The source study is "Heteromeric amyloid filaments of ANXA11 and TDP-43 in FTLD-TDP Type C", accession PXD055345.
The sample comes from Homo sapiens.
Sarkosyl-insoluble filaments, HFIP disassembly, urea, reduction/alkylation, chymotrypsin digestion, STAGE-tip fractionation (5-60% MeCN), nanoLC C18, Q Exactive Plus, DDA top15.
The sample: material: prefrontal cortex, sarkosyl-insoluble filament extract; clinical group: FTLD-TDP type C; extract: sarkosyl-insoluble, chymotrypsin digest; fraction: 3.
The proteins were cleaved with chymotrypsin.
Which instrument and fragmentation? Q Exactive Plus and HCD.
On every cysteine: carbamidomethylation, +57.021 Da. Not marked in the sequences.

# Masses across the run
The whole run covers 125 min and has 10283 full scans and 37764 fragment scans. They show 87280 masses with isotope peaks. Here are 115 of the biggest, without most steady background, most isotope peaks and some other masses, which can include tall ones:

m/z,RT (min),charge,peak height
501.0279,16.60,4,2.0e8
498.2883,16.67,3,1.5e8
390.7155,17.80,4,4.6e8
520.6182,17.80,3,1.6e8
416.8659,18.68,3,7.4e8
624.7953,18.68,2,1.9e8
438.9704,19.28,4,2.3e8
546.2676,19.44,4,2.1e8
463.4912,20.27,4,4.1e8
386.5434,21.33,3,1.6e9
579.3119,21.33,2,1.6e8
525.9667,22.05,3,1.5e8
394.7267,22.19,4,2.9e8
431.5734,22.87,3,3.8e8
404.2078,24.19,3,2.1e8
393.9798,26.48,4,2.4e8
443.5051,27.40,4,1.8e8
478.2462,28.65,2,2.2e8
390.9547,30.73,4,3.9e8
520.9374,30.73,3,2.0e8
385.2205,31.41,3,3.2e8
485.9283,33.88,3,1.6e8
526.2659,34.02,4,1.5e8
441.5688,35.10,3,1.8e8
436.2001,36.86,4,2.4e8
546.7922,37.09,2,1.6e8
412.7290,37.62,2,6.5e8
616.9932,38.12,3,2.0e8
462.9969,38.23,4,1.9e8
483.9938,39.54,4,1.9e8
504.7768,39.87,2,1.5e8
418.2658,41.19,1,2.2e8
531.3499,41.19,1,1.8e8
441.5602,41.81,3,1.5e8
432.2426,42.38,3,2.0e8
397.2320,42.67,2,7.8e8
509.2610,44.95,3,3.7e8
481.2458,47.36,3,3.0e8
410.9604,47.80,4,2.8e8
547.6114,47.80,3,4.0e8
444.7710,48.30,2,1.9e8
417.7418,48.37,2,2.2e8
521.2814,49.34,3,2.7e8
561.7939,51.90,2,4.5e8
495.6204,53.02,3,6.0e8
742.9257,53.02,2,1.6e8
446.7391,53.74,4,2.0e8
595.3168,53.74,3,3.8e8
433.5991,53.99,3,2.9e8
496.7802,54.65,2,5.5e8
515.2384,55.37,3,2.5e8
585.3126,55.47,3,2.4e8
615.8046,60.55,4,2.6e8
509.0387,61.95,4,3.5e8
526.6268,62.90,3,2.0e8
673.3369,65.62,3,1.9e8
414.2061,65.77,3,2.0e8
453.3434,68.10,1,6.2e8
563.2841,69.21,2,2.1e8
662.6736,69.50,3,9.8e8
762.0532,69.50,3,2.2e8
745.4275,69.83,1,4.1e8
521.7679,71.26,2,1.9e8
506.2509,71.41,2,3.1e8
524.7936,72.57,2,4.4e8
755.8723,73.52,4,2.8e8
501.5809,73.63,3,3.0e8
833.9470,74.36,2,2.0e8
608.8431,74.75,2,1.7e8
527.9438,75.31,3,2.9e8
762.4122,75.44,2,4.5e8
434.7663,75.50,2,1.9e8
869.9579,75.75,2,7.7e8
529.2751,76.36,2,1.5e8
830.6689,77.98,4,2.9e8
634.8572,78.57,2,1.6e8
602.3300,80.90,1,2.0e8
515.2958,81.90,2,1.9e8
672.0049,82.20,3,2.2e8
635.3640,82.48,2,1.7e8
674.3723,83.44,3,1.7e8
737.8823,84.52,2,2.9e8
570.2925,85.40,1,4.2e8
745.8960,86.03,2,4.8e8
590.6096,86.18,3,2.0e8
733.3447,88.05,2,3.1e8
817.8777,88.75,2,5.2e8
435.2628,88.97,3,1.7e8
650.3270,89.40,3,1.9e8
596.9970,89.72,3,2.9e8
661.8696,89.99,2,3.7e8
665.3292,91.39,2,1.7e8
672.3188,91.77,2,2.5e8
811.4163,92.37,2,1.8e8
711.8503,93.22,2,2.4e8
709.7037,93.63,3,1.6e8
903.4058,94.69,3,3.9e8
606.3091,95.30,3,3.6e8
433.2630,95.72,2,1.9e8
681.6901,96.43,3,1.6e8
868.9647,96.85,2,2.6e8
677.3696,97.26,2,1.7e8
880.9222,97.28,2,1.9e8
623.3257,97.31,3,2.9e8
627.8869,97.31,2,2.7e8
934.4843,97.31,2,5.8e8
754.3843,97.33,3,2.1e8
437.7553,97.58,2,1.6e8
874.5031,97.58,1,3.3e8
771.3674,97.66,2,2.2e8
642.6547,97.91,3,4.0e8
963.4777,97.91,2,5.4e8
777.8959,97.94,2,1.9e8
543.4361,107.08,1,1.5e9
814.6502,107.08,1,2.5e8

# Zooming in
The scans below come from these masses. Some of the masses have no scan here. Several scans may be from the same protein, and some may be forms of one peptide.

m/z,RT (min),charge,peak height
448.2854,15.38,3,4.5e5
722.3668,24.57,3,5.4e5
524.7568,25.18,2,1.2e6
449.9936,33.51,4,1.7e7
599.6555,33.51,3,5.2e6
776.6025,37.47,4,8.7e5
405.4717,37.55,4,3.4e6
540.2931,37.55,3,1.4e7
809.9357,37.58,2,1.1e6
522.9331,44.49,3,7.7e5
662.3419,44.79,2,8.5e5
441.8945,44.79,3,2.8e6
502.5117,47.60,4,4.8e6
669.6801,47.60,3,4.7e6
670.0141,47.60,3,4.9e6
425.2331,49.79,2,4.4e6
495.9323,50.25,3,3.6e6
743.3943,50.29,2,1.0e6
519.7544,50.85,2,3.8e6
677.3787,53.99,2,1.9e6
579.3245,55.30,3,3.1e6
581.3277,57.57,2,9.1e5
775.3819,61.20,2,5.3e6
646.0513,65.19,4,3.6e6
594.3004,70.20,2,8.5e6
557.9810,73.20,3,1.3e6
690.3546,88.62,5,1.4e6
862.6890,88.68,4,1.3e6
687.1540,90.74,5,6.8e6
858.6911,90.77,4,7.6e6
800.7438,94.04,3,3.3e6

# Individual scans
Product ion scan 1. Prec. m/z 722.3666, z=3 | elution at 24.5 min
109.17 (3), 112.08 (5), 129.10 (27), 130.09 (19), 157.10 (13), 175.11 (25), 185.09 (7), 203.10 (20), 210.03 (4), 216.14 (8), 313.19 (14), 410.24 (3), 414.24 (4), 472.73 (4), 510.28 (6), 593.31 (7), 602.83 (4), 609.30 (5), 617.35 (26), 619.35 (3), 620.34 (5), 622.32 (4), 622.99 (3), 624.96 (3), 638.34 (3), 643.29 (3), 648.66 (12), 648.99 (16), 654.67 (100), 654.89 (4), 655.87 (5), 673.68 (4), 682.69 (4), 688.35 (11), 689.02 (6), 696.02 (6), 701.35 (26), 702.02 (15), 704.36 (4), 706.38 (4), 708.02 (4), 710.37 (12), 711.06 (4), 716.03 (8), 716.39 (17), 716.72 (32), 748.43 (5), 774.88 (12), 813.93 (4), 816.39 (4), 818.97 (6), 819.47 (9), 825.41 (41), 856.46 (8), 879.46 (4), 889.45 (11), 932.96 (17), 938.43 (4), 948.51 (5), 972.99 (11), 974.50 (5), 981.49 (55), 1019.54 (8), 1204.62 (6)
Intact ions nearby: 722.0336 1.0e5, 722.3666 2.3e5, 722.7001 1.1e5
Fragment ions:
m/z 175.11: a2
m/z 185.09: b2-H2O
m/z 203.10: b2
m/z 216.14: SK internal
m/z 313.19: PSK internal
m/z 410.24: y6++
m/z 414.24: TPSK internal
m/z 510.28: y8++
m/z 602.83: y10++
m/z 620.34: y4
m/z 622.32: y17+++
m/z 638.34: y11++
m/z 654.67: y18+++
m/z 688.35: y19+++
m/z 701.35: y13-H2O++
m/z 710.37: y13++
m/z 716.03: precursor-H2O+++
m/z 748.43: y5
m/z 774.88: y14++
m/z 816.39: y15-H2O++
m/z 819.47: y6
m/z 825.41: y15++
m/z 889.45: y16++
m/z 932.96: y17++
m/z 948.51: y7
m/z 972.99: y18-NH3++
m/z 981.49: y18++
m/z 1019.54: y8
m/z 1204.62: y10
Hits:
* TTPSKTEGSAGQAEAKRKMW isolated at M+1 [99%]
Source protein: Arf-GAP with GTPase, ANK repeat and PH domain-containing protein 2 (AGAP2, Q99490)

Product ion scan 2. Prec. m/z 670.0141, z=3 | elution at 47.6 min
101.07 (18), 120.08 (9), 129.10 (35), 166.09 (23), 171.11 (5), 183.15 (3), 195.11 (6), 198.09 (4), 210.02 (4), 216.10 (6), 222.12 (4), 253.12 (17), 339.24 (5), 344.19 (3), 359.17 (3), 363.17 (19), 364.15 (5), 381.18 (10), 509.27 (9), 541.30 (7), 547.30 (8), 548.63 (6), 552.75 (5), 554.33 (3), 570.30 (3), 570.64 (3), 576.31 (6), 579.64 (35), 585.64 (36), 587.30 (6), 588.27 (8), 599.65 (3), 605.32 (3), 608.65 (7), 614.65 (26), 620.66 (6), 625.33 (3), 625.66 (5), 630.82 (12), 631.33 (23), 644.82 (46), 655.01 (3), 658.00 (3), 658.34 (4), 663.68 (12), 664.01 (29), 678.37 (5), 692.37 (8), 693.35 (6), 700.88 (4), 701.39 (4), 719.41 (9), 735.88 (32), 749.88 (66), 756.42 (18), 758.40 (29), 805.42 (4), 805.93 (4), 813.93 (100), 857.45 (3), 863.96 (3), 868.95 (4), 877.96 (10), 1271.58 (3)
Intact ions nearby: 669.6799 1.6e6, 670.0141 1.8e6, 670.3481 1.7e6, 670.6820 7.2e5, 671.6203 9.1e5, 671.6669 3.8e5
Fragment ions:
m/z 101.07: imm Q
m/z 120.08: imm F
m/z 166.09: y1
m/z 198.09: QS-H2O internal
m/z 216.10: QS internal
m/z 253.12: y2
m/z 339.24: PIK internal
m/z 344.19: KQS internal
m/z 359.17: b3
m/z 363.17: y3-H2O
m/z 364.15: y3-NH3
m/z 381.18: y3
m/z 509.27: y4
m/z 552.75: b11++
m/z 554.33: PIKQS internal
m/z 588.27: b12++
m/z 605.32: y5-NH3
m/z 631.33: y18+++
m/z 644.82: b13++
m/z 663.68: precursor-H2O+++
m/z 664.01: precursor-NH3+++
m/z 719.41: y6
m/z 749.88: b15++
m/z 805.42: b16-NH3++
m/z 805.93: b16-NH3++ 13C
m/z 813.93: b16++
m/z 868.95: b17-H2O++
m/z 877.96: b17++
m/z 1271.58: b13-NH3
Hits:
* DSRGETTGSGRAIPIKQSF isolated at M+1 [99%]
Source protein: Arf-GAP with GTPase, ANK repeat and PH domain-containing protein 2 (AGAP2, Q99490)

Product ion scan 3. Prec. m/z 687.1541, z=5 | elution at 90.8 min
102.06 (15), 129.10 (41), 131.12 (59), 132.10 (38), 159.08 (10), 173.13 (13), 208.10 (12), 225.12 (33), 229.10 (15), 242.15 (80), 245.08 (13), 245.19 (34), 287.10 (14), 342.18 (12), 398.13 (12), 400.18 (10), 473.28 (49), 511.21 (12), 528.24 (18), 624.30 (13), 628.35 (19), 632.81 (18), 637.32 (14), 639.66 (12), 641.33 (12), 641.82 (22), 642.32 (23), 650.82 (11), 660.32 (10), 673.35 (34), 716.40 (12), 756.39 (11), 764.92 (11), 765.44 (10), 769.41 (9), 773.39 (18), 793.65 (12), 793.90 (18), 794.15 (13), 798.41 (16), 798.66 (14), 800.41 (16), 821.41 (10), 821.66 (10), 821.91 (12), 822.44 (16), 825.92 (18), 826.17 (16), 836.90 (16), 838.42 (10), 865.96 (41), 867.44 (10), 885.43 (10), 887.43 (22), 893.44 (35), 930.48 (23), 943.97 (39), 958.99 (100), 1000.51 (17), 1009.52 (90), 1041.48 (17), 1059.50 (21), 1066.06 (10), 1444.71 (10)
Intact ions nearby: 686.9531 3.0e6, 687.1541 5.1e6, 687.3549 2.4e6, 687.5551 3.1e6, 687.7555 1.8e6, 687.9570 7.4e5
Fragment ions:
m/z 102.06: imm E
m/z 132.10: y1
m/z 159.08: TG internal
m/z 225.12: b2-NH3
m/z 229.10: PM internal
m/z 242.15: b2
m/z 245.08: DE internal
m/z 245.19: y2
m/z 287.10: GND internal
m/z 342.18: PML internal
m/z 400.18: GNDL internal
m/z 473.28: y4
m/z 511.21: b5-NH3
m/z 528.24: b5
m/z 624.30: b6-NH3
m/z 639.66: y17+++
m/z 641.33: b6
m/z 641.82: b12-H2O++
m/z 642.32: b12-H2O++ 13C
m/z 650.82: b12++
m/z 673.35: y18+++
m/z 716.40: y6
m/z 769.41: b7
m/z 822.44: y14++
m/z 865.96: y15++
m/z 867.44: b24+++
m/z 885.43: b17-H2O++
m/z 958.99: y17++
m/z 1000.51: y9-NH3
m/z 1009.52: y18++
m/z 1066.06: y19++
Hits:
* IQGNDLKIDESSLTGESDQVRKSVDKDPMLL isolated at M+1 [99%]
Source protein: Plasma membrane calcium-transporting ATPase 2 (ATP2B2, Q01814)

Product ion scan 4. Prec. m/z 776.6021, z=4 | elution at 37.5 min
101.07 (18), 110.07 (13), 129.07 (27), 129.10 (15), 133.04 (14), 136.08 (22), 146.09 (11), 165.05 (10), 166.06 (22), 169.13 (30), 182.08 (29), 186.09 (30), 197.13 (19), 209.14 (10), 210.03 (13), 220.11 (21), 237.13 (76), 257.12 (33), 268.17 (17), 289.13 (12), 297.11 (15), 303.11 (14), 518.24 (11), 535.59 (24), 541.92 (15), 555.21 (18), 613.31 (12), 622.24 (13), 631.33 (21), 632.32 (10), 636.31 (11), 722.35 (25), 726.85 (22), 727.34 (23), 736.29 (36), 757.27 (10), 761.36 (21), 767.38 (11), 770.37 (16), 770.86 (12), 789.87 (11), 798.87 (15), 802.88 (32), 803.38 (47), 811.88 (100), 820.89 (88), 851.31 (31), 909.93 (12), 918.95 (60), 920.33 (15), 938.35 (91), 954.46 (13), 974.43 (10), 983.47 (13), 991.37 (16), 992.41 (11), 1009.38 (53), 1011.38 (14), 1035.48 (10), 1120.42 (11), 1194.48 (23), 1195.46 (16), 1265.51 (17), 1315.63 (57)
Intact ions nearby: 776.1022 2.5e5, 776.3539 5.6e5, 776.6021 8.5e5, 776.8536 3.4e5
Fragment ions:
m/z 101.07: imm Q
m/z 110.07: imm H
m/z 129.07: AG internal
m/z 133.04: imm C(cam)
m/z 136.08: imm Y
m/z 169.13: PV-CO internal
m/z 182.08: y1
m/z 186.09: GQ internal
m/z 197.13: PV internal
m/z 257.12: AGQ internal
m/z 268.17: PVA internal
m/z 289.13: CK internal
m/z 297.11: y2
m/z 303.11: b3
m/z 518.24: b5
m/z 613.31: b6-H2O
m/z 622.24: y5
m/z 631.33: b6
m/z 726.85: b15++
m/z 727.34: b15++ 13C
m/z 736.29: y7
m/z 761.36: b16-H2O++
m/z 770.37: b16++
m/z 811.88: b17-H2O++
m/z 820.89: b17++
m/z 851.31: y8
m/z 909.93: b19-H2O++
m/z 918.95: b19++
m/z 920.33: y9-H2O
m/z 938.35: y9
m/z 954.46: b20++
m/z 991.37: y10-H2O
m/z 1009.38: y10
m/z 1120.42: y11-NH3
m/z 1194.48: y12
m/z 1265.51: y13
Hits:
* AACKSLPSSPSHSAASTPVAGQASN(deam)GGHTSDY isolated at M+2 [90%]
Source protein: Arf-GAP with GTPase, ANK repeat and PH domain-containing protein 2 (AGAP2, Q99490)

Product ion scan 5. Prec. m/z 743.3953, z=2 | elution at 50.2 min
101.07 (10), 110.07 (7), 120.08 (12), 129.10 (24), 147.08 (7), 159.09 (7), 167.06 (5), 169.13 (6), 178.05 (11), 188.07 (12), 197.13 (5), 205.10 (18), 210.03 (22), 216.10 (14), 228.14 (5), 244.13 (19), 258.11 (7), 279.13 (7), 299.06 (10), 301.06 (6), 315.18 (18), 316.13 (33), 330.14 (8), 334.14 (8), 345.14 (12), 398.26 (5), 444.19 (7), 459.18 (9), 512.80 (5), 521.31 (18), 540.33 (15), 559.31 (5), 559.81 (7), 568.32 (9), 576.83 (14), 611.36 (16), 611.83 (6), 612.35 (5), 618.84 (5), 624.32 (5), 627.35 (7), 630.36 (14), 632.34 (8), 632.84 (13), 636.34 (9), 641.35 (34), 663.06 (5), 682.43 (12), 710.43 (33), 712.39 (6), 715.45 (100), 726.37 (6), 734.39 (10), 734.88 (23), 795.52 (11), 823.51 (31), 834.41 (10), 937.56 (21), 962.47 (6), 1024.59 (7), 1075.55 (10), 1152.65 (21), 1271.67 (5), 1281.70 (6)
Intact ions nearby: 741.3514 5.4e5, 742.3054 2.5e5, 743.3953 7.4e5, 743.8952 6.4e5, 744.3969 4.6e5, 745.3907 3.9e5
Fragment ions:
m/z 101.07: imm Q
m/z 159.09: imm W
m/z 205.10: y1
m/z 216.10: SQ internal
m/z 228.14: IN internal
m/z 258.11: QE internal
m/z 315.18: b3
m/z 316.13: y2-H2O
m/z 330.14: NSQ internal
m/z 334.14: y2
m/z 345.14: SQE internal
m/z 444.19: y3-H2O
m/z 459.18: NSQE internal
m/z 512.80: b10++
m/z 540.33: b5
m/z 568.32: b11-NH3++
m/z 576.83: b11++
m/z 611.36: b6
m/z 632.34: b12-H2O++
m/z 632.84: b12-NH3++
m/z 641.35: b12++
m/z 682.43: a7
m/z 710.43: b7
m/z 734.39: precursor-H2O++
m/z 734.88: precursor-NH3++
m/z 795.52: a8
m/z 823.51: b8
m/z 937.56: b9
m/z 1024.59: b10
m/z 1152.65: b11
m/z 1281.70: b12
Hits:
* RASPKAVINSQEW [99%]
Source protein: Arf-GAP with GTPase, ANK repeat and PH domain-containing protein 2 (AGAP2, Q99490)

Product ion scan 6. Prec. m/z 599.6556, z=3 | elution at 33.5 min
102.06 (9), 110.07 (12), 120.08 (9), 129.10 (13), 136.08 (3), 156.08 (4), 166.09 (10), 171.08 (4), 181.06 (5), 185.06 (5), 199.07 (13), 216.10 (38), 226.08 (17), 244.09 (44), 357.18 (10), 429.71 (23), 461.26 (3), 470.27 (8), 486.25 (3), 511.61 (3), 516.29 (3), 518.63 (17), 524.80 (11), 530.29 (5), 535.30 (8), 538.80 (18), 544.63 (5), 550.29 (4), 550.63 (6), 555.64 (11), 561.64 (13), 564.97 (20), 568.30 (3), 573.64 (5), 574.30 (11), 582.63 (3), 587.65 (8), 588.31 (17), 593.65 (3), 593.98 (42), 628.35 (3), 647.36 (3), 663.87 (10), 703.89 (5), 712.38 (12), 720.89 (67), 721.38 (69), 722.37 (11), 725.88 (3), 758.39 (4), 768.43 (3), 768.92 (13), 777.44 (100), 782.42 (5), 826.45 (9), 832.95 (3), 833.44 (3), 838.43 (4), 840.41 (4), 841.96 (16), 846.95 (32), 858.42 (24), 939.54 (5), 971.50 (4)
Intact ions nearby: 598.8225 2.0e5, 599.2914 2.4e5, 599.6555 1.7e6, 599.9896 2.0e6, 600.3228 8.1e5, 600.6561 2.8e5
Fragment ions:
m/z 102.06: imm E
m/z 110.07: imm H
m/z 120.08: imm F
m/z 166.09: y1
m/z 216.10: a2
m/z 226.08: b2-H2O
m/z 244.09: b2
m/z 357.18: b3
m/z 429.71: y7++
m/z 461.26: b8-H2O++
m/z 470.27: b8++
m/z 486.25: y8++
m/z 518.63: y13+++
m/z 530.29: b9-NH3++
m/z 535.30: y4
m/z 538.80: b9++
m/z 561.64: y14+++
m/z 593.65: precursor-H2O+++
m/z 593.98: precursor-NH3+++
m/z 628.35: y10++
m/z 663.87: y11++
m/z 712.38: y12-NH3++
m/z 720.89: y12++
m/z 758.39: b13-NH3++
m/z 768.43: y13-H2O++
m/z 768.92: y13-NH3++
m/z 777.44: y13++
m/z 826.45: b7
m/z 832.95: y14-H2O++
m/z 833.44: y14-NH3++
m/z 840.41: y7-H2O
m/z 841.96: y14++
m/z 858.42: y7
m/z 939.54: b8
m/z 971.50: y8
Hits:
* NEINARKIHGERNVF [99%]
Source protein: Plasma membrane calcium-transporting ATPase 2 (ATP2B2, Q01814) (or a close relative)

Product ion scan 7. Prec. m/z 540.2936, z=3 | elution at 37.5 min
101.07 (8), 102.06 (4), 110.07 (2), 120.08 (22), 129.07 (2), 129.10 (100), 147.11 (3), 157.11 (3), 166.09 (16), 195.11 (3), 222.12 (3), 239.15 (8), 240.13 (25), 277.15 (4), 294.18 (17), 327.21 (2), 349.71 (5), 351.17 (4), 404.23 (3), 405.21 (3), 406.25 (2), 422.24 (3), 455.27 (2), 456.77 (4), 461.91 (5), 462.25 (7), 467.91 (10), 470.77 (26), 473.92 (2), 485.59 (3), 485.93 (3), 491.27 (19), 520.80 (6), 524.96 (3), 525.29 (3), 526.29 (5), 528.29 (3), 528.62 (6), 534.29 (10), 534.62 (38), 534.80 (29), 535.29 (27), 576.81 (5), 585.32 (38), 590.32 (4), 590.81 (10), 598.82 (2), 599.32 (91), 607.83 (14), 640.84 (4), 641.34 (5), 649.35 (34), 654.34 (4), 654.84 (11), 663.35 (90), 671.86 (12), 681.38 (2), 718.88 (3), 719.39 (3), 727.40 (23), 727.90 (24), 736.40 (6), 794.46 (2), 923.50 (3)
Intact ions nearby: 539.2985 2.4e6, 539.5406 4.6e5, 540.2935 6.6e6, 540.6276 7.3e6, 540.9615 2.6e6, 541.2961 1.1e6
Fragment ions:
m/z 101.07: imm Q
m/z 102.06: imm E
m/z 120.08: imm F
m/z 166.09: y1
m/z 277.15: y2-NH3
m/z 294.18: y2
m/z 327.21: b3
m/z 349.71: b6++
m/z 404.23: y3-H2O
m/z 405.21: y3-NH3
m/z 406.25: b7++
m/z 422.24: y3
m/z 455.27: b4
m/z 470.77: b8++
m/z 526.29: b9-NH3++
m/z 534.29: precursor-H2O+++
m/z 534.62: precursor-NH3+++
m/z 534.80: b9++
m/z 590.32: b10-H2O++
m/z 590.81: b10-NH3++
m/z 599.32: b10++
m/z 654.34: b11-H2O++
m/z 654.84: b11-NH3++
m/z 663.35: b11++
m/z 681.38: b6-NH3
m/z 718.88: b12-NH3++
m/z 719.39: b12-NH3++ 13C
m/z 727.40: b12++
m/z 727.90: b12++ 13C
m/z 794.46: b7-NH3
m/z 923.50: b8-NH3
Hits:
* RGLQSRIEQEQKF [99%]
Source protein: Plasma membrane calcium-transporting ATPase 2 (ATP2B2, Q01814) (or a close relative)

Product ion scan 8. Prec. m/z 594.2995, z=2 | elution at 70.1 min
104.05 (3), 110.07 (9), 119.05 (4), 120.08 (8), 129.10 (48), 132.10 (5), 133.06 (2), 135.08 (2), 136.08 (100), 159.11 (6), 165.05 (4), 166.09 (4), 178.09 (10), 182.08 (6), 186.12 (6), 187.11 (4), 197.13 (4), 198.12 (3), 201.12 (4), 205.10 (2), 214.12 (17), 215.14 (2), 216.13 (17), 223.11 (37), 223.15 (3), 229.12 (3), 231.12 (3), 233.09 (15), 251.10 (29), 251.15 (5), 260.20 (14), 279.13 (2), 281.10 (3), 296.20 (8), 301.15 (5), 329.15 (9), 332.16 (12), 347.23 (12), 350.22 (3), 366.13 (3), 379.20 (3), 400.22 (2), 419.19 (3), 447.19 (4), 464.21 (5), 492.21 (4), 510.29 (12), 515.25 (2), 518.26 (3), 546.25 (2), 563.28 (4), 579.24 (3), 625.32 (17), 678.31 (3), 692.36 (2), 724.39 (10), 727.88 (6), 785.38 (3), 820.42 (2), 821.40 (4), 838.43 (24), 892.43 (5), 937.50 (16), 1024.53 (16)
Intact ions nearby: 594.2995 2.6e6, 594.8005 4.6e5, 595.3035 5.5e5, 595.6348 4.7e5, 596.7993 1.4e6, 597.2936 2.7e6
Fragment ions:
m/z 132.10: y1
m/z 136.08: imm Y
m/z 159.11: SV-CO internal
m/z 186.12: VN-CO internal
m/z 187.11: SV internal
m/z 198.12: SK-H2O internal
m/z 214.12: VN internal
m/z 216.13: SK internal
m/z 223.11: a2
m/z 233.09: b2-H2O
m/z 251.10: b2
m/z 260.20: y2
m/z 301.15: SVN internal
m/z 329.15: NVD internal
m/z 332.16: b3-H2O
m/z 347.23: y3
m/z 366.13: DYS internal
m/z 379.20: YSK internal
m/z 400.22: SVNV internal
m/z 447.19: b4-NH3
m/z 464.21: b4
m/z 492.21: NVDY internal
m/z 510.29: y4
m/z 546.25: b5-NH3
m/z 563.28: b5
m/z 625.32: y5
m/z 678.31: b6
m/z 724.39: y6
m/z 820.42: y7-H2O
m/z 821.40: y7-NH3
m/z 838.43: y7
m/z 937.50: y8
m/z 1024.53: y9
Hits:
* YSVNVDYSKL [99%]
Source protein: Cytochrome c oxidase subunit NDUFA4 (NDUFA4, O00483)

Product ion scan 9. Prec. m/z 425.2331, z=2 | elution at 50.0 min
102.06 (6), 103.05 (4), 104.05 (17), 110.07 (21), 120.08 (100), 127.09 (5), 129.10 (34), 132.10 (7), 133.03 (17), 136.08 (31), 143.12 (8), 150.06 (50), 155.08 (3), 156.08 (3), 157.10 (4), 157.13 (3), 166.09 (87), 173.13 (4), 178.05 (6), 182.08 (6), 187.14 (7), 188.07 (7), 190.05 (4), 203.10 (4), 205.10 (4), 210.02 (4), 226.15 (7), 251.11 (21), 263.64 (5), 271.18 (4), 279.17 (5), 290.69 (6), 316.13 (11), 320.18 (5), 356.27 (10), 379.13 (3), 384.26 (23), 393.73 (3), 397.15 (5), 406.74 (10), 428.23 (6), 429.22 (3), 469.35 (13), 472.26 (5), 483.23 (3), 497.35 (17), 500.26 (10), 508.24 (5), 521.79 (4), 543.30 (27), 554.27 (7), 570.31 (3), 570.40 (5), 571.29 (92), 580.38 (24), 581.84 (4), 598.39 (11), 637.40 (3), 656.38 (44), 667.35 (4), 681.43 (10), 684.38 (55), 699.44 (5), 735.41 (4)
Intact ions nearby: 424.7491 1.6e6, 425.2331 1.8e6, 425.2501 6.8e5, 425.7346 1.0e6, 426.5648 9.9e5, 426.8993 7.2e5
Fragment ions:
m/z 120.08: imm F
m/z 166.09: y1
m/z 279.17: y2
m/z 429.22: b4
m/z 472.26: a5
m/z 483.23: b5-NH3
m/z 500.26: b5
m/z 543.30: a6
m/z 554.27: b6-NH3
m/z 571.29: b6
m/z 656.38: a7
m/z 667.35: b7-NH3
m/z 684.38: b7
m/z 735.41: y7
Hits:
* NSRAAALF [99%]
Source protein: ADP-ribosylation factor GTPase-activating protein 1 (ARFGAP1, Q8N6T3)

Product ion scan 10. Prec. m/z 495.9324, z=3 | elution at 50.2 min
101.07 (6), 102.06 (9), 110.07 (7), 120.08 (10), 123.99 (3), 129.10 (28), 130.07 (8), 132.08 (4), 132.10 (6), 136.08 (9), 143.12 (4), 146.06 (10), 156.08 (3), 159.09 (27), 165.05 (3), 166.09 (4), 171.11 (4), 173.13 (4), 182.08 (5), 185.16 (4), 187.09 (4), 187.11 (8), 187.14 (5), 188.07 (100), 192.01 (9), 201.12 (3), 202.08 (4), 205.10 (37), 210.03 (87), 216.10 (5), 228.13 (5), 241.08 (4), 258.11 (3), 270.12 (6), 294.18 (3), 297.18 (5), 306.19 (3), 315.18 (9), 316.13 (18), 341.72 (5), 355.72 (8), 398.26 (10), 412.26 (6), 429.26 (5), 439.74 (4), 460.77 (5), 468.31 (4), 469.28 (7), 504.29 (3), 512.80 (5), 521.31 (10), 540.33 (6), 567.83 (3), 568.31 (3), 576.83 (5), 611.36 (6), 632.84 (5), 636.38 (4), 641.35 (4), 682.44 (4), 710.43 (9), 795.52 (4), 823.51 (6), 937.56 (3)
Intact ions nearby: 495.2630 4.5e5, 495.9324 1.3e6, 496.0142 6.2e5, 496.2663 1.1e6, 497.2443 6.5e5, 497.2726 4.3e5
The same neutral mass as scan 5, in a different charge state and at about the same time. Shared peaks include that scan's b6, b7, b8, b9, b10++, b11++, b12++ and y1.
Fragment ions:
m/z 101.07: imm Q
m/z 102.06: imm E
m/z 159.09: imm W
m/z 187.09: y1-H2O
m/z 205.10: y1
m/z 297.18: b6-H2O++
m/z 306.19: b6++
m/z 315.18: b3
m/z 316.13: y2-H2O
m/z 355.72: b7++
m/z 412.26: b8++
m/z 460.77: b9-NH3++
m/z 469.28: b9++
m/z 504.29: b10-NH3++
m/z 512.80: b10++
m/z 540.33: b5
m/z 567.83: b11-H2O++
m/z 568.31: b11-NH3++
m/z 576.83: b11++
m/z 611.36: b6
m/z 632.84: b12-NH3++
m/z 641.35: b12++
m/z 682.44: a7
m/z 710.43: b7
m/z 795.52: a8
m/z 823.51: b8
m/z 937.56: b9
Hits:
* RASPKAVINSQEW [99%]
Source protein: Arf-GAP with GTPase, ANK repeat and PH domain-containing protein 2 (AGAP2, Q99490)

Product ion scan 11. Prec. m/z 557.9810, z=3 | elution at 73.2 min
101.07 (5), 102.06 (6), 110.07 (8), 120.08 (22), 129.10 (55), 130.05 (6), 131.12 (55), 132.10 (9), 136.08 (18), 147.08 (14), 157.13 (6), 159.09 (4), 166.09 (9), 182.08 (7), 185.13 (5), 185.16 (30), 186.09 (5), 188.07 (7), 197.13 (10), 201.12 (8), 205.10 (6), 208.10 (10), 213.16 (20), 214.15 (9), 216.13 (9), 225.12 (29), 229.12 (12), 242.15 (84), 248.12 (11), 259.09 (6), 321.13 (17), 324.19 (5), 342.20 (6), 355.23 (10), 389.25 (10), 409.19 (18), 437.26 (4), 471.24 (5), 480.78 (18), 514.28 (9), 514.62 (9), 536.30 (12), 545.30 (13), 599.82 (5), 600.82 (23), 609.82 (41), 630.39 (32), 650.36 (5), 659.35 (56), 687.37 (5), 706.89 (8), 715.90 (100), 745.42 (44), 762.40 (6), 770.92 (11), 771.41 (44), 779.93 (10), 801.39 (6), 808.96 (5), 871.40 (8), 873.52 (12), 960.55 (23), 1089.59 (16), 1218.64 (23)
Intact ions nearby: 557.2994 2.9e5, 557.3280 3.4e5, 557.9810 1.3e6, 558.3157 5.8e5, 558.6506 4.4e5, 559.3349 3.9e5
Fragment ions:
m/z 101.07: imm Q
m/z 102.06: imm E
m/z 132.10: y1
m/z 185.16: LV-CO internal
m/z 201.12: VE-CO internal
m/z 213.16: LV internal
m/z 214.15: a2
m/z 216.13: SK internal
m/z 225.12: b2-NH3
m/z 229.12: VE internal
m/z 242.15: b2
m/z 259.09: EE internal
m/z 324.19: LVE-H2O internal
m/z 342.20: LVE internal
m/z 355.23: b3
m/z 389.25: y3
m/z 437.26: y8++
m/z 471.24: LVEE internal
m/z 480.78: y9++
m/z 536.30: y10-H2O++
m/z 545.30: y10++
m/z 600.82: y11-H2O++
m/z 609.82: y11++
m/z 630.39: y6
m/z 659.35: y12++
m/z 706.89: y13-H2O++
m/z 715.90: y13++
m/z 745.42: y7
m/z 762.40: b14-NH3++
m/z 770.92: b14++
m/z 771.41: y14-NH3++
m/z 779.93: y14++
m/z 873.52: y8
m/z 960.55: y9
m/z 1089.59: y10
m/z 1218.64: y11
Hits:
* LQLVEESKDAGIRTL [99%]
Source protein: Synaptosomal-associated protein 25 (SNAP25, P60880)

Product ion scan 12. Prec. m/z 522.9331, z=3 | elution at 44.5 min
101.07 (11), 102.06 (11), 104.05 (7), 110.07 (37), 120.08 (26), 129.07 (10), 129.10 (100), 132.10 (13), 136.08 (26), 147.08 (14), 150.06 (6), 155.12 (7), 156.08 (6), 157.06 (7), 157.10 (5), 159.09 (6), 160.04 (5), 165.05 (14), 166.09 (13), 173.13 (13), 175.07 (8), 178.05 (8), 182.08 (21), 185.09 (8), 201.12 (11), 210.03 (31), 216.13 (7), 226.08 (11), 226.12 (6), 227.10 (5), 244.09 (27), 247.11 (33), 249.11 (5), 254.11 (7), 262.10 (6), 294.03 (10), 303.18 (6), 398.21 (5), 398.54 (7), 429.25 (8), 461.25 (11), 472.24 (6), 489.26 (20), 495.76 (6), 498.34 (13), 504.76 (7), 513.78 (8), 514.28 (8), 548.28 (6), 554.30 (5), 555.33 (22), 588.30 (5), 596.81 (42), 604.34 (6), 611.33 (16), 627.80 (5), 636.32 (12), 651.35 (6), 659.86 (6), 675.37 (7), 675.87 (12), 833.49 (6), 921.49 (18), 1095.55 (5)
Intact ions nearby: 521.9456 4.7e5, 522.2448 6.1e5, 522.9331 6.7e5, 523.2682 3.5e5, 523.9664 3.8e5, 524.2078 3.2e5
Fragment ions:
m/z 102.06: imm E
m/z 110.07: imm H
m/z 132.10: y1
m/z 147.08: a2
m/z 157.06: b2-H2O
m/z 175.07: b2
m/z 244.09: b3-H2O
m/z 262.10: b3
m/z 461.25: y8++
m/z 472.24: b5
m/z 495.76: y9-H2O++
m/z 504.76: y9++
m/z 548.28: y10++
m/z 554.30: y4
m/z 588.30: y11-NH3++
m/z 596.81: y11++
m/z 611.33: y5
m/z 921.49: y8
m/z 1095.55: y10
Hits:
* SSSLPSSPNVGHREL [99%]
Source protein: Arf-GAP with GTPase, ANK repeat and PH domain-containing protein 2 (AGAP2, Q99490)

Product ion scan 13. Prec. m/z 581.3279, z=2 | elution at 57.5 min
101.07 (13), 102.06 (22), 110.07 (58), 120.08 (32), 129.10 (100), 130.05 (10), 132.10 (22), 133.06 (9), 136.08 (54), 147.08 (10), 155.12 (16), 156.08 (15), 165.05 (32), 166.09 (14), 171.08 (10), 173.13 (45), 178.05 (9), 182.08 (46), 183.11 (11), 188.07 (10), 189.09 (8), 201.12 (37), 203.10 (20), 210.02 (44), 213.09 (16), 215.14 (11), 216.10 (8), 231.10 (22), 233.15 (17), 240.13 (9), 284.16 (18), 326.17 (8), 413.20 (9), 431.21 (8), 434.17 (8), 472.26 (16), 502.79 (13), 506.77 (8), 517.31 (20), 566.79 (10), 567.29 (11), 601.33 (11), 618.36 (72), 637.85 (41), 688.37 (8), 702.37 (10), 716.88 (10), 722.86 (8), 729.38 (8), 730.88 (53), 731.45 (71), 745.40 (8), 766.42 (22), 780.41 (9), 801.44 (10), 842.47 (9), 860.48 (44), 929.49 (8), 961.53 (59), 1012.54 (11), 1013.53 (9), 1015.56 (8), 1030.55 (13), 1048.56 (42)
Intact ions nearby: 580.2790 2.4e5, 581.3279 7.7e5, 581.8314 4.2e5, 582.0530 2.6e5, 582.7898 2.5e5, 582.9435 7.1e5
Fragment ions:
m/z 101.07: imm Q
m/z 102.06: imm E
m/z 132.10: y1
m/z 171.08: ST-H2O internal
m/z 173.13: a2
m/z 183.11: b2-H2O
m/z 189.09: ST internal
m/z 201.12: b2
m/z 203.10: TE-CO internal
m/z 213.09: TE-H2O internal
m/z 215.14: y2-H2O
m/z 231.10: TE internal
m/z 233.15: y2
m/z 284.16: b3-H2O
m/z 413.20: b4-H2O
m/z 431.21: b4
m/z 472.26: y8-H2O++
m/z 506.77: b9-H2O++
m/z 517.31: y4
m/z 601.33: y5-NH3
m/z 618.36: y5
m/z 801.44: b7
m/z 842.47: y7-H2O
m/z 860.48: y7
m/z 961.53: y8
m/z 1012.54: b9-H2O
m/z 1013.53: b9-NH3
m/z 1030.55: b9
m/z 1048.56: y9
Hits:
* LSTELTRQTL [99%]
Source protein: G-protein coupled receptor 37-like 1 (GPR37L1, O60883)

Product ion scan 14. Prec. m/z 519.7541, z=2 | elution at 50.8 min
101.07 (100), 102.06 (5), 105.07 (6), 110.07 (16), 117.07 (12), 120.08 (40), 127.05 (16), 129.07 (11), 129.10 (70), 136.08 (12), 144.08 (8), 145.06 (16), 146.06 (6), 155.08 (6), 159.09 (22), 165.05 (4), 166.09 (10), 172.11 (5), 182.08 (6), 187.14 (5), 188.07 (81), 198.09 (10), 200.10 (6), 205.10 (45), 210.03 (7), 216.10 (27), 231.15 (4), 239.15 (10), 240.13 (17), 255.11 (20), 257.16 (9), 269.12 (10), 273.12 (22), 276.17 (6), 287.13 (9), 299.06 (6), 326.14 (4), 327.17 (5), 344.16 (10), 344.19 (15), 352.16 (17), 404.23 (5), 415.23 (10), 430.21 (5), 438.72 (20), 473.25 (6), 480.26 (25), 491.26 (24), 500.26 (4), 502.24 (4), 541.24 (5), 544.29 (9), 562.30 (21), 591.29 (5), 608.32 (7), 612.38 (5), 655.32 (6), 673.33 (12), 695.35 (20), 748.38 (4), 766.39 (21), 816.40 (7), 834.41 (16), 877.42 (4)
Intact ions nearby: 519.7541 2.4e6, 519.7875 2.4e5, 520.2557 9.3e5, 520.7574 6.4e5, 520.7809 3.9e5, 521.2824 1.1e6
Fragment ions:
m/z 101.07: imm Q
m/z 117.07: a2
m/z 120.08: imm F
m/z 127.05: b2-H2O
m/z 145.06: b2
m/z 159.09: imm W
m/z 205.10: y1
m/z 255.11: b3-H2O
m/z 269.12: SQA-H2O internal
m/z 273.12: b3
m/z 287.13: SQA internal
m/z 326.14: b4-H2O
m/z 344.16: b4
m/z 344.19: SQK internal
m/z 352.16: y2
m/z 404.23: QKF internal
m/z 415.23: ASQK internal
m/z 438.72: y7-H2O++
m/z 480.26: y3
m/z 491.26: SQKF internal
m/z 541.24: b6-H2O
m/z 591.29: y4-NH3
m/z 608.32: y4
m/z 695.35: y5
m/z 748.38: y6-H2O
m/z 766.39: y6
m/z 816.40: b8-H2O
m/z 834.41: b8
m/z 877.42: y7-NH3
Hits:
* GSQASQKFW [99%]
Source protein: a variant or close relative of ADP-ribosylation factor GTPase-activating protein 1 (ARFGAP1, Q8N6T3)

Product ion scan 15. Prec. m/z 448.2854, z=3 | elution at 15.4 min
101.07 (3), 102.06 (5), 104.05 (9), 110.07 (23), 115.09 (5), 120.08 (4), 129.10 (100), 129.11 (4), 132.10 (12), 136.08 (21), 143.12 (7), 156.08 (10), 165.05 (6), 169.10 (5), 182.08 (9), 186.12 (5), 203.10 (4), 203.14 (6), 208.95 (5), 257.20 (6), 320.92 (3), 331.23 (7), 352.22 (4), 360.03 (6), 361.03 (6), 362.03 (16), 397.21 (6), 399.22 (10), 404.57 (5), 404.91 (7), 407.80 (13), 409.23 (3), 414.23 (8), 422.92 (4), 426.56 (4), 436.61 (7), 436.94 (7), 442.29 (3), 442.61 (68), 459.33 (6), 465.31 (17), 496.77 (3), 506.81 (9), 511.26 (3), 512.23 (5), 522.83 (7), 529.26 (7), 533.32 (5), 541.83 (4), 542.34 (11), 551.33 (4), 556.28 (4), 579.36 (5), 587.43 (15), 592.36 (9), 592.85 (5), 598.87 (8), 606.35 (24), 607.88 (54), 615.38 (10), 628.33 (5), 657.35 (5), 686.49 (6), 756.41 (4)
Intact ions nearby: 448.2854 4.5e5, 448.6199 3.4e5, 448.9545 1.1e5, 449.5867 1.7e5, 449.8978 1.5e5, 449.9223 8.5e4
Fragment ions: nothing assigned
Hits: no confident match

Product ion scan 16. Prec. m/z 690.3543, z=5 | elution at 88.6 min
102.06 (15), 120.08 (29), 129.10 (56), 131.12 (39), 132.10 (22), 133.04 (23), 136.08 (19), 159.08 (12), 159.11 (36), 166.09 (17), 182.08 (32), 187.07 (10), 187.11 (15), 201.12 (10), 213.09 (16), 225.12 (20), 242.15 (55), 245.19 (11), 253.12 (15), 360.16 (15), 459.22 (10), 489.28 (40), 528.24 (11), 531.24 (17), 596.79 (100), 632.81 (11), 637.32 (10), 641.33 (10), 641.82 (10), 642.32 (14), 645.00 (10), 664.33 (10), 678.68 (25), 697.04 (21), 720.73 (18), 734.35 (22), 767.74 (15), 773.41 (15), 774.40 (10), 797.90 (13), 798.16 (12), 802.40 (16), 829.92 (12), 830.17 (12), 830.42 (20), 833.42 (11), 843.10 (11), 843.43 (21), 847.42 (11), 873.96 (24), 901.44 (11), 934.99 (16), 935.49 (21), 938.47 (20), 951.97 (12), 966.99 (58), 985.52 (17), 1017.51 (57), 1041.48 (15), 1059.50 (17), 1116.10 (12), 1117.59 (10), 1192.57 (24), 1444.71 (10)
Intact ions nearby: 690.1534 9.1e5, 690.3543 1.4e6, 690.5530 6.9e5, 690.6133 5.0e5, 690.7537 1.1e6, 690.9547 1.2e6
Fragment ions:
m/z 102.06: imm E
m/z 132.10: y1
m/z 225.12: b2-NH3
m/z 242.15: b2
m/z 245.19: y2
m/z 489.28: y4
m/z 528.24: b5
m/z 641.33: b6
m/z 641.82: b12-H2O++
m/z 642.32: b12-NH3++
m/z 645.00: y17+++
m/z 678.68: y18+++
m/z 774.40: y21+++
m/z 847.42: y7
m/z 873.96: y15++
m/z 934.99: y17-CH4SO++
m/z 935.49: y17-CH4SO++ 13C
m/z 938.47: y16++
m/z 966.99: y17++
m/z 985.52: y18-CH4SO++
m/z 1017.51: y18++
Hits:
* IQGNDLKIDESSLTGESDQVRKSVDKDPM(ox)LL isolated at M+1 [90%]
Source protein: Plasma membrane calcium-transporting ATPase 2 (ATP2B2, Q01814)

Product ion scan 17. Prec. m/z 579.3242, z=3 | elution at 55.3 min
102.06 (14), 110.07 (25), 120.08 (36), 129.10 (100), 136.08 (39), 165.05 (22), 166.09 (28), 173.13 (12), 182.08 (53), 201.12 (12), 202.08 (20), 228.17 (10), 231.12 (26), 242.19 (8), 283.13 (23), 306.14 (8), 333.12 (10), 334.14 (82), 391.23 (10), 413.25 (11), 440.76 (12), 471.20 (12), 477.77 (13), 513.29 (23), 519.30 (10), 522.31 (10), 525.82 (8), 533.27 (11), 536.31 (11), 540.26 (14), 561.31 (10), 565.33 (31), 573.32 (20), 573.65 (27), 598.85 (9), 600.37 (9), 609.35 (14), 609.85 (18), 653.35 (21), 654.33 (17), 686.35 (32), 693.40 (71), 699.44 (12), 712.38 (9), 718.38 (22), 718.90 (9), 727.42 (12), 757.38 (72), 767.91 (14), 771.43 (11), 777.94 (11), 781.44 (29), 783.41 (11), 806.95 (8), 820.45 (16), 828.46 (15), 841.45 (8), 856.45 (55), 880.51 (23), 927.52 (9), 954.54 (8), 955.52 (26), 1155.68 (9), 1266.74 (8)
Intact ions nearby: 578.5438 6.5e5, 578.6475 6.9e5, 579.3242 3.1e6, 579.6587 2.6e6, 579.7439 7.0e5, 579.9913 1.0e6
Fragment ions:
m/z 102.06: a1
m/z 136.08: imm Y
m/z 182.08: y1
m/z 283.13: y2
m/z 391.23: y6++
m/z 440.76: y7++
m/z 525.82: y9++
m/z 536.31: y14+++
m/z 540.26: y4
m/z 573.32: precursor-H2O+++
m/z 573.65: precursor-NH3+++
m/z 598.85: b11++
m/z 653.35: y5
m/z 686.35: b6
m/z 718.90: b13-NH3++
m/z 727.42: b13++
m/z 757.38: b7
m/z 777.94: b14++
m/z 781.44: y6
m/z 828.46: a8
m/z 856.45: b8
m/z 880.51: y7
m/z 927.52: a9
m/z 955.52: b9
Hits:
* ELRGTEAVVKIKETY [99%]
Source protein: Plasma membrane calcium-transporting ATPase 2 (ATP2B2, Q01814)

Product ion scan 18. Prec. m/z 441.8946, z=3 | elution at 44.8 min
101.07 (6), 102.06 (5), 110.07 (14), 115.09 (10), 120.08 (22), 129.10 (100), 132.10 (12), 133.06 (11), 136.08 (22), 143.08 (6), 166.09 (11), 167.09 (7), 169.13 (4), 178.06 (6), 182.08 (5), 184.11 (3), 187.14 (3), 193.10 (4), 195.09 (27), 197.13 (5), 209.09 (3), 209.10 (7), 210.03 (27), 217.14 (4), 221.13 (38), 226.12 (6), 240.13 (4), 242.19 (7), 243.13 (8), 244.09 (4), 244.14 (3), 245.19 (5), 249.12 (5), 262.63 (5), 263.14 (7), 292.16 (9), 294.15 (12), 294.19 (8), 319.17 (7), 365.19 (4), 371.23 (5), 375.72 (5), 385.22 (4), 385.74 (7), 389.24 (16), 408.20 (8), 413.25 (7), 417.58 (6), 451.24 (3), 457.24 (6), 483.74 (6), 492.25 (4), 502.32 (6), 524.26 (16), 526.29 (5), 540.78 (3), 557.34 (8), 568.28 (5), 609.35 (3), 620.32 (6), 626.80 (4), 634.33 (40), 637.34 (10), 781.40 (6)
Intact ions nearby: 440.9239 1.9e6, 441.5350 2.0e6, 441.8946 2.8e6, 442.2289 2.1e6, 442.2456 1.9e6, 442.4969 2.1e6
Fragment ions:
m/z 101.07: imm Q
m/z 120.08: imm F
m/z 136.08: imm Y
m/z 166.09: y1
m/z 226.12: b2-NH3
m/z 294.19: y2
m/z 413.25: b4
m/z 457.24: y3
m/z 568.28: y4-NH3
Hits:
* NKLGPNDQYKF [90%]
Source protein: Cytochrome c oxidase subunit NDUFA4 (NDUFA4, O00483)

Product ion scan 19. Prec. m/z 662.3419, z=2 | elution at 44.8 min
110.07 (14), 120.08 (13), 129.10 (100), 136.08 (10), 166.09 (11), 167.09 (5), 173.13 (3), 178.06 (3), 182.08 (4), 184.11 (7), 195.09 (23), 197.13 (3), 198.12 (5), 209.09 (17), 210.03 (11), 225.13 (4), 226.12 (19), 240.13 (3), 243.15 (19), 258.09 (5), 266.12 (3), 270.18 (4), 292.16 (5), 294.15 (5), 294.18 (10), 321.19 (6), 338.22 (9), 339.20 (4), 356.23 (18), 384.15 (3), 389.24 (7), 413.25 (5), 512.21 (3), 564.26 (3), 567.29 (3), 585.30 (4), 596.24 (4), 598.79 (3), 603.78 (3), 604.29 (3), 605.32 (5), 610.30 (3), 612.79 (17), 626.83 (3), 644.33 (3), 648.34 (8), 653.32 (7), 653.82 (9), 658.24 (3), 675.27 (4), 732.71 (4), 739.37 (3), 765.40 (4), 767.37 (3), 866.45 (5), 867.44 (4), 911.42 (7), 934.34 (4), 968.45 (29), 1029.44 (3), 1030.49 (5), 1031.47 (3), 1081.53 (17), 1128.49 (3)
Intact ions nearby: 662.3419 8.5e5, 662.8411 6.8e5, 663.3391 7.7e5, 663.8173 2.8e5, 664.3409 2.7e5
Same neutral mass as scan 18, in a different charge state and at about the same time. Shared peaks include that scan's b4, y1 and y2.
Fragment ions:
m/z 120.08: imm F
m/z 136.08: imm Y
m/z 166.09: y1
m/z 225.13: b2-H2O
m/z 226.12: b2-NH3
m/z 243.15: b2
m/z 294.18: y2
m/z 338.22: b3-H2O
m/z 339.20: b3-NH3
m/z 356.23: b3
m/z 384.15: GPND internal
m/z 413.25: b4
m/z 585.30: y4
m/z 605.32: y10++
m/z 653.82: precursor-NH3++
m/z 739.37: b7
m/z 867.44: b8
m/z 911.42: y7
m/z 968.45: y8
m/z 1030.49: b9
m/z 1081.53: y9
Hits:
* NKLGPNDQYKF [90%]
Source protein: Cytochrome c oxidase subunit NDUFA4 (NDUFA4, O00483)

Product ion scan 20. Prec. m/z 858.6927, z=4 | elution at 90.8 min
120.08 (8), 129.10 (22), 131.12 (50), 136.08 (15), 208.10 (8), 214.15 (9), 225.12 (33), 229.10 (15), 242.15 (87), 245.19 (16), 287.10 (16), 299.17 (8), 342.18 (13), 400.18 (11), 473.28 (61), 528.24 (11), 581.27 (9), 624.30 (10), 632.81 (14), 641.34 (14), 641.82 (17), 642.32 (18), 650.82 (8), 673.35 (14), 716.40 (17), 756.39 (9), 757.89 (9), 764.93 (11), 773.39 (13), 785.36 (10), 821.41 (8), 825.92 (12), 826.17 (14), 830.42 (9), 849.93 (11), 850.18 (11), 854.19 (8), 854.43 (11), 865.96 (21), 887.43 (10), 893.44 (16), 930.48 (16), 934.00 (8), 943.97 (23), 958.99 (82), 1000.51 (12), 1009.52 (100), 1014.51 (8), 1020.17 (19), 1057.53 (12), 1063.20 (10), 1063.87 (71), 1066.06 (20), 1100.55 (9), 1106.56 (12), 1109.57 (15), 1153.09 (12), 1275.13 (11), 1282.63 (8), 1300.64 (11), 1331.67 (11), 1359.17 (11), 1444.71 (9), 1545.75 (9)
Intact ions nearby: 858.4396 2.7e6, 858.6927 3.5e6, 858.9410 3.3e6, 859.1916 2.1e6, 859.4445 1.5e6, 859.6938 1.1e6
Fragment ions:
m/z 214.15: a2
m/z 225.12: b2-NH3
m/z 229.10: PM internal
m/z 242.15: b2
m/z 245.19: y2
m/z 287.10: GND internal
m/z 299.17: b3
m/z 342.18: PML internal
m/z 400.18: GNDL internal
m/z 473.28: y4
m/z 528.24: b5
m/z 624.30: b6-NH3
m/z 641.82: b12-H2O++
m/z 642.32: b12-NH3++
m/z 650.82: b12++
m/z 673.35: y18+++
m/z 716.40: y6
m/z 757.89: b14++
m/z 764.93: y13++
m/z 854.19: precursor-NH3++++
m/z 854.43: precursor-NH3++++ 13C
m/z 865.96: y15++
m/z 958.99: y17++
m/z 1000.51: y9-NH3
m/z 1009.52: y18++
m/z 1063.87: y29+++
m/z 1066.06: y19++
m/z 1100.55: b30+++
m/z 1106.56: y30+++
m/z 1109.57: y20++
m/z 1153.09: y21++
m/z 1275.13: y23++
m/z 1282.63: b12-H2O
m/z 1300.64: b12
m/z 1331.67: y24++
Hits:
* IQGNDLKIDESSLTGESDQVRKSVDKDPMLL isolated at M+1 [99%]
Source protein: Plasma membrane calcium-transporting ATPase 2 (ATP2B2, Q01814)

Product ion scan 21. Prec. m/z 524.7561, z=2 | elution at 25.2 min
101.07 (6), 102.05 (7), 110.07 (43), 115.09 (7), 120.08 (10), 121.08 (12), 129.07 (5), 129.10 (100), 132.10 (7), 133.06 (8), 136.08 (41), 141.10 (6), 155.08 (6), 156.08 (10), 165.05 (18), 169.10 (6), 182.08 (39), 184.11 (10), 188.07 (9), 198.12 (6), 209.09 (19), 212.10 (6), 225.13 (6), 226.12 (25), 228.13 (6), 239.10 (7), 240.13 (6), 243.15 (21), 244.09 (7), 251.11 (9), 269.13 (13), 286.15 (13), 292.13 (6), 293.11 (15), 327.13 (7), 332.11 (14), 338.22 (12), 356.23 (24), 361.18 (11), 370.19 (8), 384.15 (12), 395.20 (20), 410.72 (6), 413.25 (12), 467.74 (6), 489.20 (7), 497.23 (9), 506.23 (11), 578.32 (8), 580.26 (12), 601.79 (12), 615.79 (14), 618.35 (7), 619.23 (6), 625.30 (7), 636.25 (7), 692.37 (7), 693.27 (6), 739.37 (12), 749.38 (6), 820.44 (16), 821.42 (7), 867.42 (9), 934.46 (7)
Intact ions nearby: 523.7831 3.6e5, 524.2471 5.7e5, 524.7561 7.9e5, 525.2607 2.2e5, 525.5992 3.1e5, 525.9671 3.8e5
Compared with scan 19, this peptide measures about 275.17 Da lighter. Recurring here: scan 19's b2, b3, b4, b7 and b8. Shifted by that mass, divided by the ion's charge: that scan's y7 to 636.25 (y5 here), y8 to 693.27 (y6 here), y10++ to 467.74 (y8++ here).
Fragment ions:
m/z 101.07: imm Q
m/z 136.08: imm Y
m/z 182.08: y1
m/z 198.12: b4-H2O++
m/z 225.13: b2-H2O
m/z 226.12: b2-NH3
m/z 243.15: b2
m/z 269.13: GPN internal
m/z 292.13: y2-H2O
m/z 293.11: y2-NH3
m/z 327.13: PND internal
m/z 338.22: b3-H2O
m/z 356.23: b3
m/z 361.18: b7-H2O++
m/z 370.19: b7++
m/z 384.15: GPND internal
m/z 413.25: b4
m/z 467.74: y8++
m/z 619.23: y5-NH3
m/z 636.25: y5
m/z 693.27: y6
m/z 739.37: b7
m/z 867.42: b8
m/z 934.46: y8
Hits:
* NKLGPNDQY [99%]
Source protein: Cytochrome c oxidase subunit NDUFA4 (NDUFA4, O00483)

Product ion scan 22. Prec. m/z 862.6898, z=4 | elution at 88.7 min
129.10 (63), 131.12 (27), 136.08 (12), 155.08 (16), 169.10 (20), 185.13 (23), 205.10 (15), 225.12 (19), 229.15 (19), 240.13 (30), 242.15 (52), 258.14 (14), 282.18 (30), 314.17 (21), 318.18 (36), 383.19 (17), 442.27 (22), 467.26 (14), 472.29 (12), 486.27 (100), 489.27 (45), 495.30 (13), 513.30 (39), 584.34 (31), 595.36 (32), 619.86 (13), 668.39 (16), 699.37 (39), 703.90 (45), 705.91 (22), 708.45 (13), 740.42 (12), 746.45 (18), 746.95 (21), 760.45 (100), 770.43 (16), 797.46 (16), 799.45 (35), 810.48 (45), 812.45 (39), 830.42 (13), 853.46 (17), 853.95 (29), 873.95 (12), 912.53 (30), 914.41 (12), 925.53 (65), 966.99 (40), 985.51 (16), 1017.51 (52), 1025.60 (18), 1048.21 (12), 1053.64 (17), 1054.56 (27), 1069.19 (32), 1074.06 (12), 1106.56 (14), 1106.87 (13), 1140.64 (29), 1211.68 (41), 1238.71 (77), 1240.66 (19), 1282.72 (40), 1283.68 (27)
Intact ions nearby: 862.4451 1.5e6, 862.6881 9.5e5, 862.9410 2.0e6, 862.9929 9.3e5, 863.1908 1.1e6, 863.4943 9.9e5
Fragment ions:
m/z 225.12: b2-NH3
m/z 242.15: b2
m/z 489.27: y4
m/z 873.95: y15++
m/z 966.99: y17++
m/z 985.51: y18-CH4SO++
m/z 1017.51: y18++
m/z 1074.06: y19++
Hits:
* IQGNDLKIDESSLTGESDQVRKSVDKDPM(ox)LL isolated at M+1 [60%]
Source protein: Plasma membrane calcium-transporting ATPase 2 (ATP2B2, Q01814), if the peptide is right

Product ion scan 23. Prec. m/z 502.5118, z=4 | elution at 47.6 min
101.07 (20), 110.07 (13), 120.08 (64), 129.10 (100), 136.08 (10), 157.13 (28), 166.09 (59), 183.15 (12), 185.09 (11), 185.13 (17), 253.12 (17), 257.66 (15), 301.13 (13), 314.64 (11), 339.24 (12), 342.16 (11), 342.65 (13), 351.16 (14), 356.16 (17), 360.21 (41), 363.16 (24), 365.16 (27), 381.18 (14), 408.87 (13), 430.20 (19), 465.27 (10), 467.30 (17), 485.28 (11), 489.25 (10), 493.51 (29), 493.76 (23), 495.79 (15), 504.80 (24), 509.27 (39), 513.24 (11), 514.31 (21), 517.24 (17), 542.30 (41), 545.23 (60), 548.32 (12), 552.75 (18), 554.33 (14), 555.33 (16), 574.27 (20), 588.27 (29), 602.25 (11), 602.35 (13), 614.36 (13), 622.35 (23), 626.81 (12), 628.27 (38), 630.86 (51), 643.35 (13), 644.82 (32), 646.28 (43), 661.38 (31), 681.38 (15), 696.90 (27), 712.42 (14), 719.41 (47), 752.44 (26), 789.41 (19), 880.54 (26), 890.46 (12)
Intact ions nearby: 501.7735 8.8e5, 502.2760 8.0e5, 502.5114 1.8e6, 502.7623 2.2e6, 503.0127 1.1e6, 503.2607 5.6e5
Fragment ions:
m/z 101.07: imm Q
m/z 120.08: imm F
m/z 157.13: AI-CO internal
m/z 166.09: y1
m/z 185.13: AI internal
m/z 253.12: y2
m/z 314.64: b6-H2O++
m/z 339.24: PIK internal
m/z 360.21: y6++
m/z 363.16: y3-H2O
m/z 365.16: b7-H2O++
m/z 381.18: y3
m/z 430.20: SRGE internal
m/z 467.30: PIKQ internal
m/z 509.27: y4
m/z 517.24: a5
m/z 545.23: b5
m/z 552.75: b11++
m/z 554.33: PIKQS internal
m/z 588.27: b12++
m/z 602.35: y11++
m/z 622.35: y5
m/z 628.27: b6-H2O
m/z 630.86: y12++
m/z 644.82: b13++
m/z 646.28: b6
m/z 681.38: y13++
m/z 719.41: y6
Hits:
* DSRGETTGSGRAIPIKQSF [99%]
Source protein: Arf-GAP with GTPase, ANK repeat and PH domain-containing protein 2 (AGAP2, Q99490)

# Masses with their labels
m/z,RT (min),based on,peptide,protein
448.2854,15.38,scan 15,no label,-
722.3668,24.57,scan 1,TTPSKTEGSAGQAEAKRKMW isolated at M+1,AGAP2
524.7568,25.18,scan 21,NKLGPNDQY,NDUFA4
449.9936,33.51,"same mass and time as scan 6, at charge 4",NEINARKIHGERNVF,ATP2B2 (or a close relative)
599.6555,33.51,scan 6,NEINARKIHGERNVF,ATP2B2 (or a close relative)
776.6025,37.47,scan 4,AACKSLPSSPSHSAASTPVAGQASN(deam)GGHTSDY isolated at M+2,AGAP2
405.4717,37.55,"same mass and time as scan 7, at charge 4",RGLQSRIEQEQKF,ATP2B2 (or a close relative)
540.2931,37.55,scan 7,RGLQSRIEQEQKF,ATP2B2 (or a close relative)
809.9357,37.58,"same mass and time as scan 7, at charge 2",RGLQSRIEQEQKF,ATP2B2 (or a close relative)
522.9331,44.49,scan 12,SSSLPSSPNVGHREL,AGAP2
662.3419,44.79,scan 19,NKLGPNDQYKF,NDUFA4
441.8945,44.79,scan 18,NKLGPNDQYKF,NDUFA4
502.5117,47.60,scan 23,DSRGETTGSGRAIPIKQSF,AGAP2
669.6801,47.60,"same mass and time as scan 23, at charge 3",DSRGETTGSGRAIPIKQSF,AGAP2
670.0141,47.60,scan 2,DSRGETTGSGRAIPIKQSF isolated at M+1,AGAP2
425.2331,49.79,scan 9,NSRAAALF,ARFGAP1
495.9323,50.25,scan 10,RASPKAVINSQEW,AGAP2
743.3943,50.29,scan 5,RASPKAVINSQEW,AGAP2
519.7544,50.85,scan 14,GSQASQKFW,a variant or close relative of ARFGAP1
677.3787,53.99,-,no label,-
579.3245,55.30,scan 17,ELRGTEAVVKIKETY,ATP2B2
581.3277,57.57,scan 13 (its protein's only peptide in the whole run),LSTELTRQTL,GPR37L1 (rests on one peptide)
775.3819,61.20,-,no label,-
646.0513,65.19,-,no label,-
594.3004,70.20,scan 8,YSVNVDYSKL,NDUFA4
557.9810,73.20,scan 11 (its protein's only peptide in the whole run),LQLVEESKDAGIRTL,SNAP25 (rests on one peptide)
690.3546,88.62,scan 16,IQGNDLKIDESSLTGESDQVRKSVDKDPM(ox)LL isolated at M+1,ATP2B2
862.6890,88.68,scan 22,IQGNDLKIDESSLTGESDQVRKSVDKDPM(ox)LL isolated at M+1 (uncertain),"ATP2B2, if the peptide is right"
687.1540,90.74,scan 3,IQGNDLKIDESSLTGESDQVRKSVDKDPMLL isolated at M+1,ATP2B2
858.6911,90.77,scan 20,IQGNDLKIDESSLTGESDQVRKSVDKDPMLL isolated at M+1,ATP2B2
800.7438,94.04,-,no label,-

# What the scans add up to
- Scans 1, 2, 4, 5, 10, 12 and 23: 5 peptides of Arf-GAP with GTPase, ANK repeat and PH domain-containing protein 2 (AGAP2, Q99490). These scans cover residues 386-398, 577-623, 664-682 and 839-858 of its 1192 residues.
- Scans 3, 6, 7, 16, 17 and 20: 4 peptides of Plasma membrane calcium-transporting ATPase 2 (ATP2B2, Q01814). These scans cover residues 36-50, 180-192, 229-259 and 1009-1023 of its 1243 residues. 2 of the peptides could also come from a close relative. Scan 22 may belong here too.
- Scans 8, 18, 19 and 21: 3 peptides of Cytochrome c oxidase subunit NDUFA4 (NDUFA4, O00483). These scans cover residues 54-74 of its 81 residues.
- Scans 9 and 14: 2 peptides of ADP-ribosylation factor GTPase-activating protein 1 (ARFGAP1, Q8N6T3) or of its close relatives.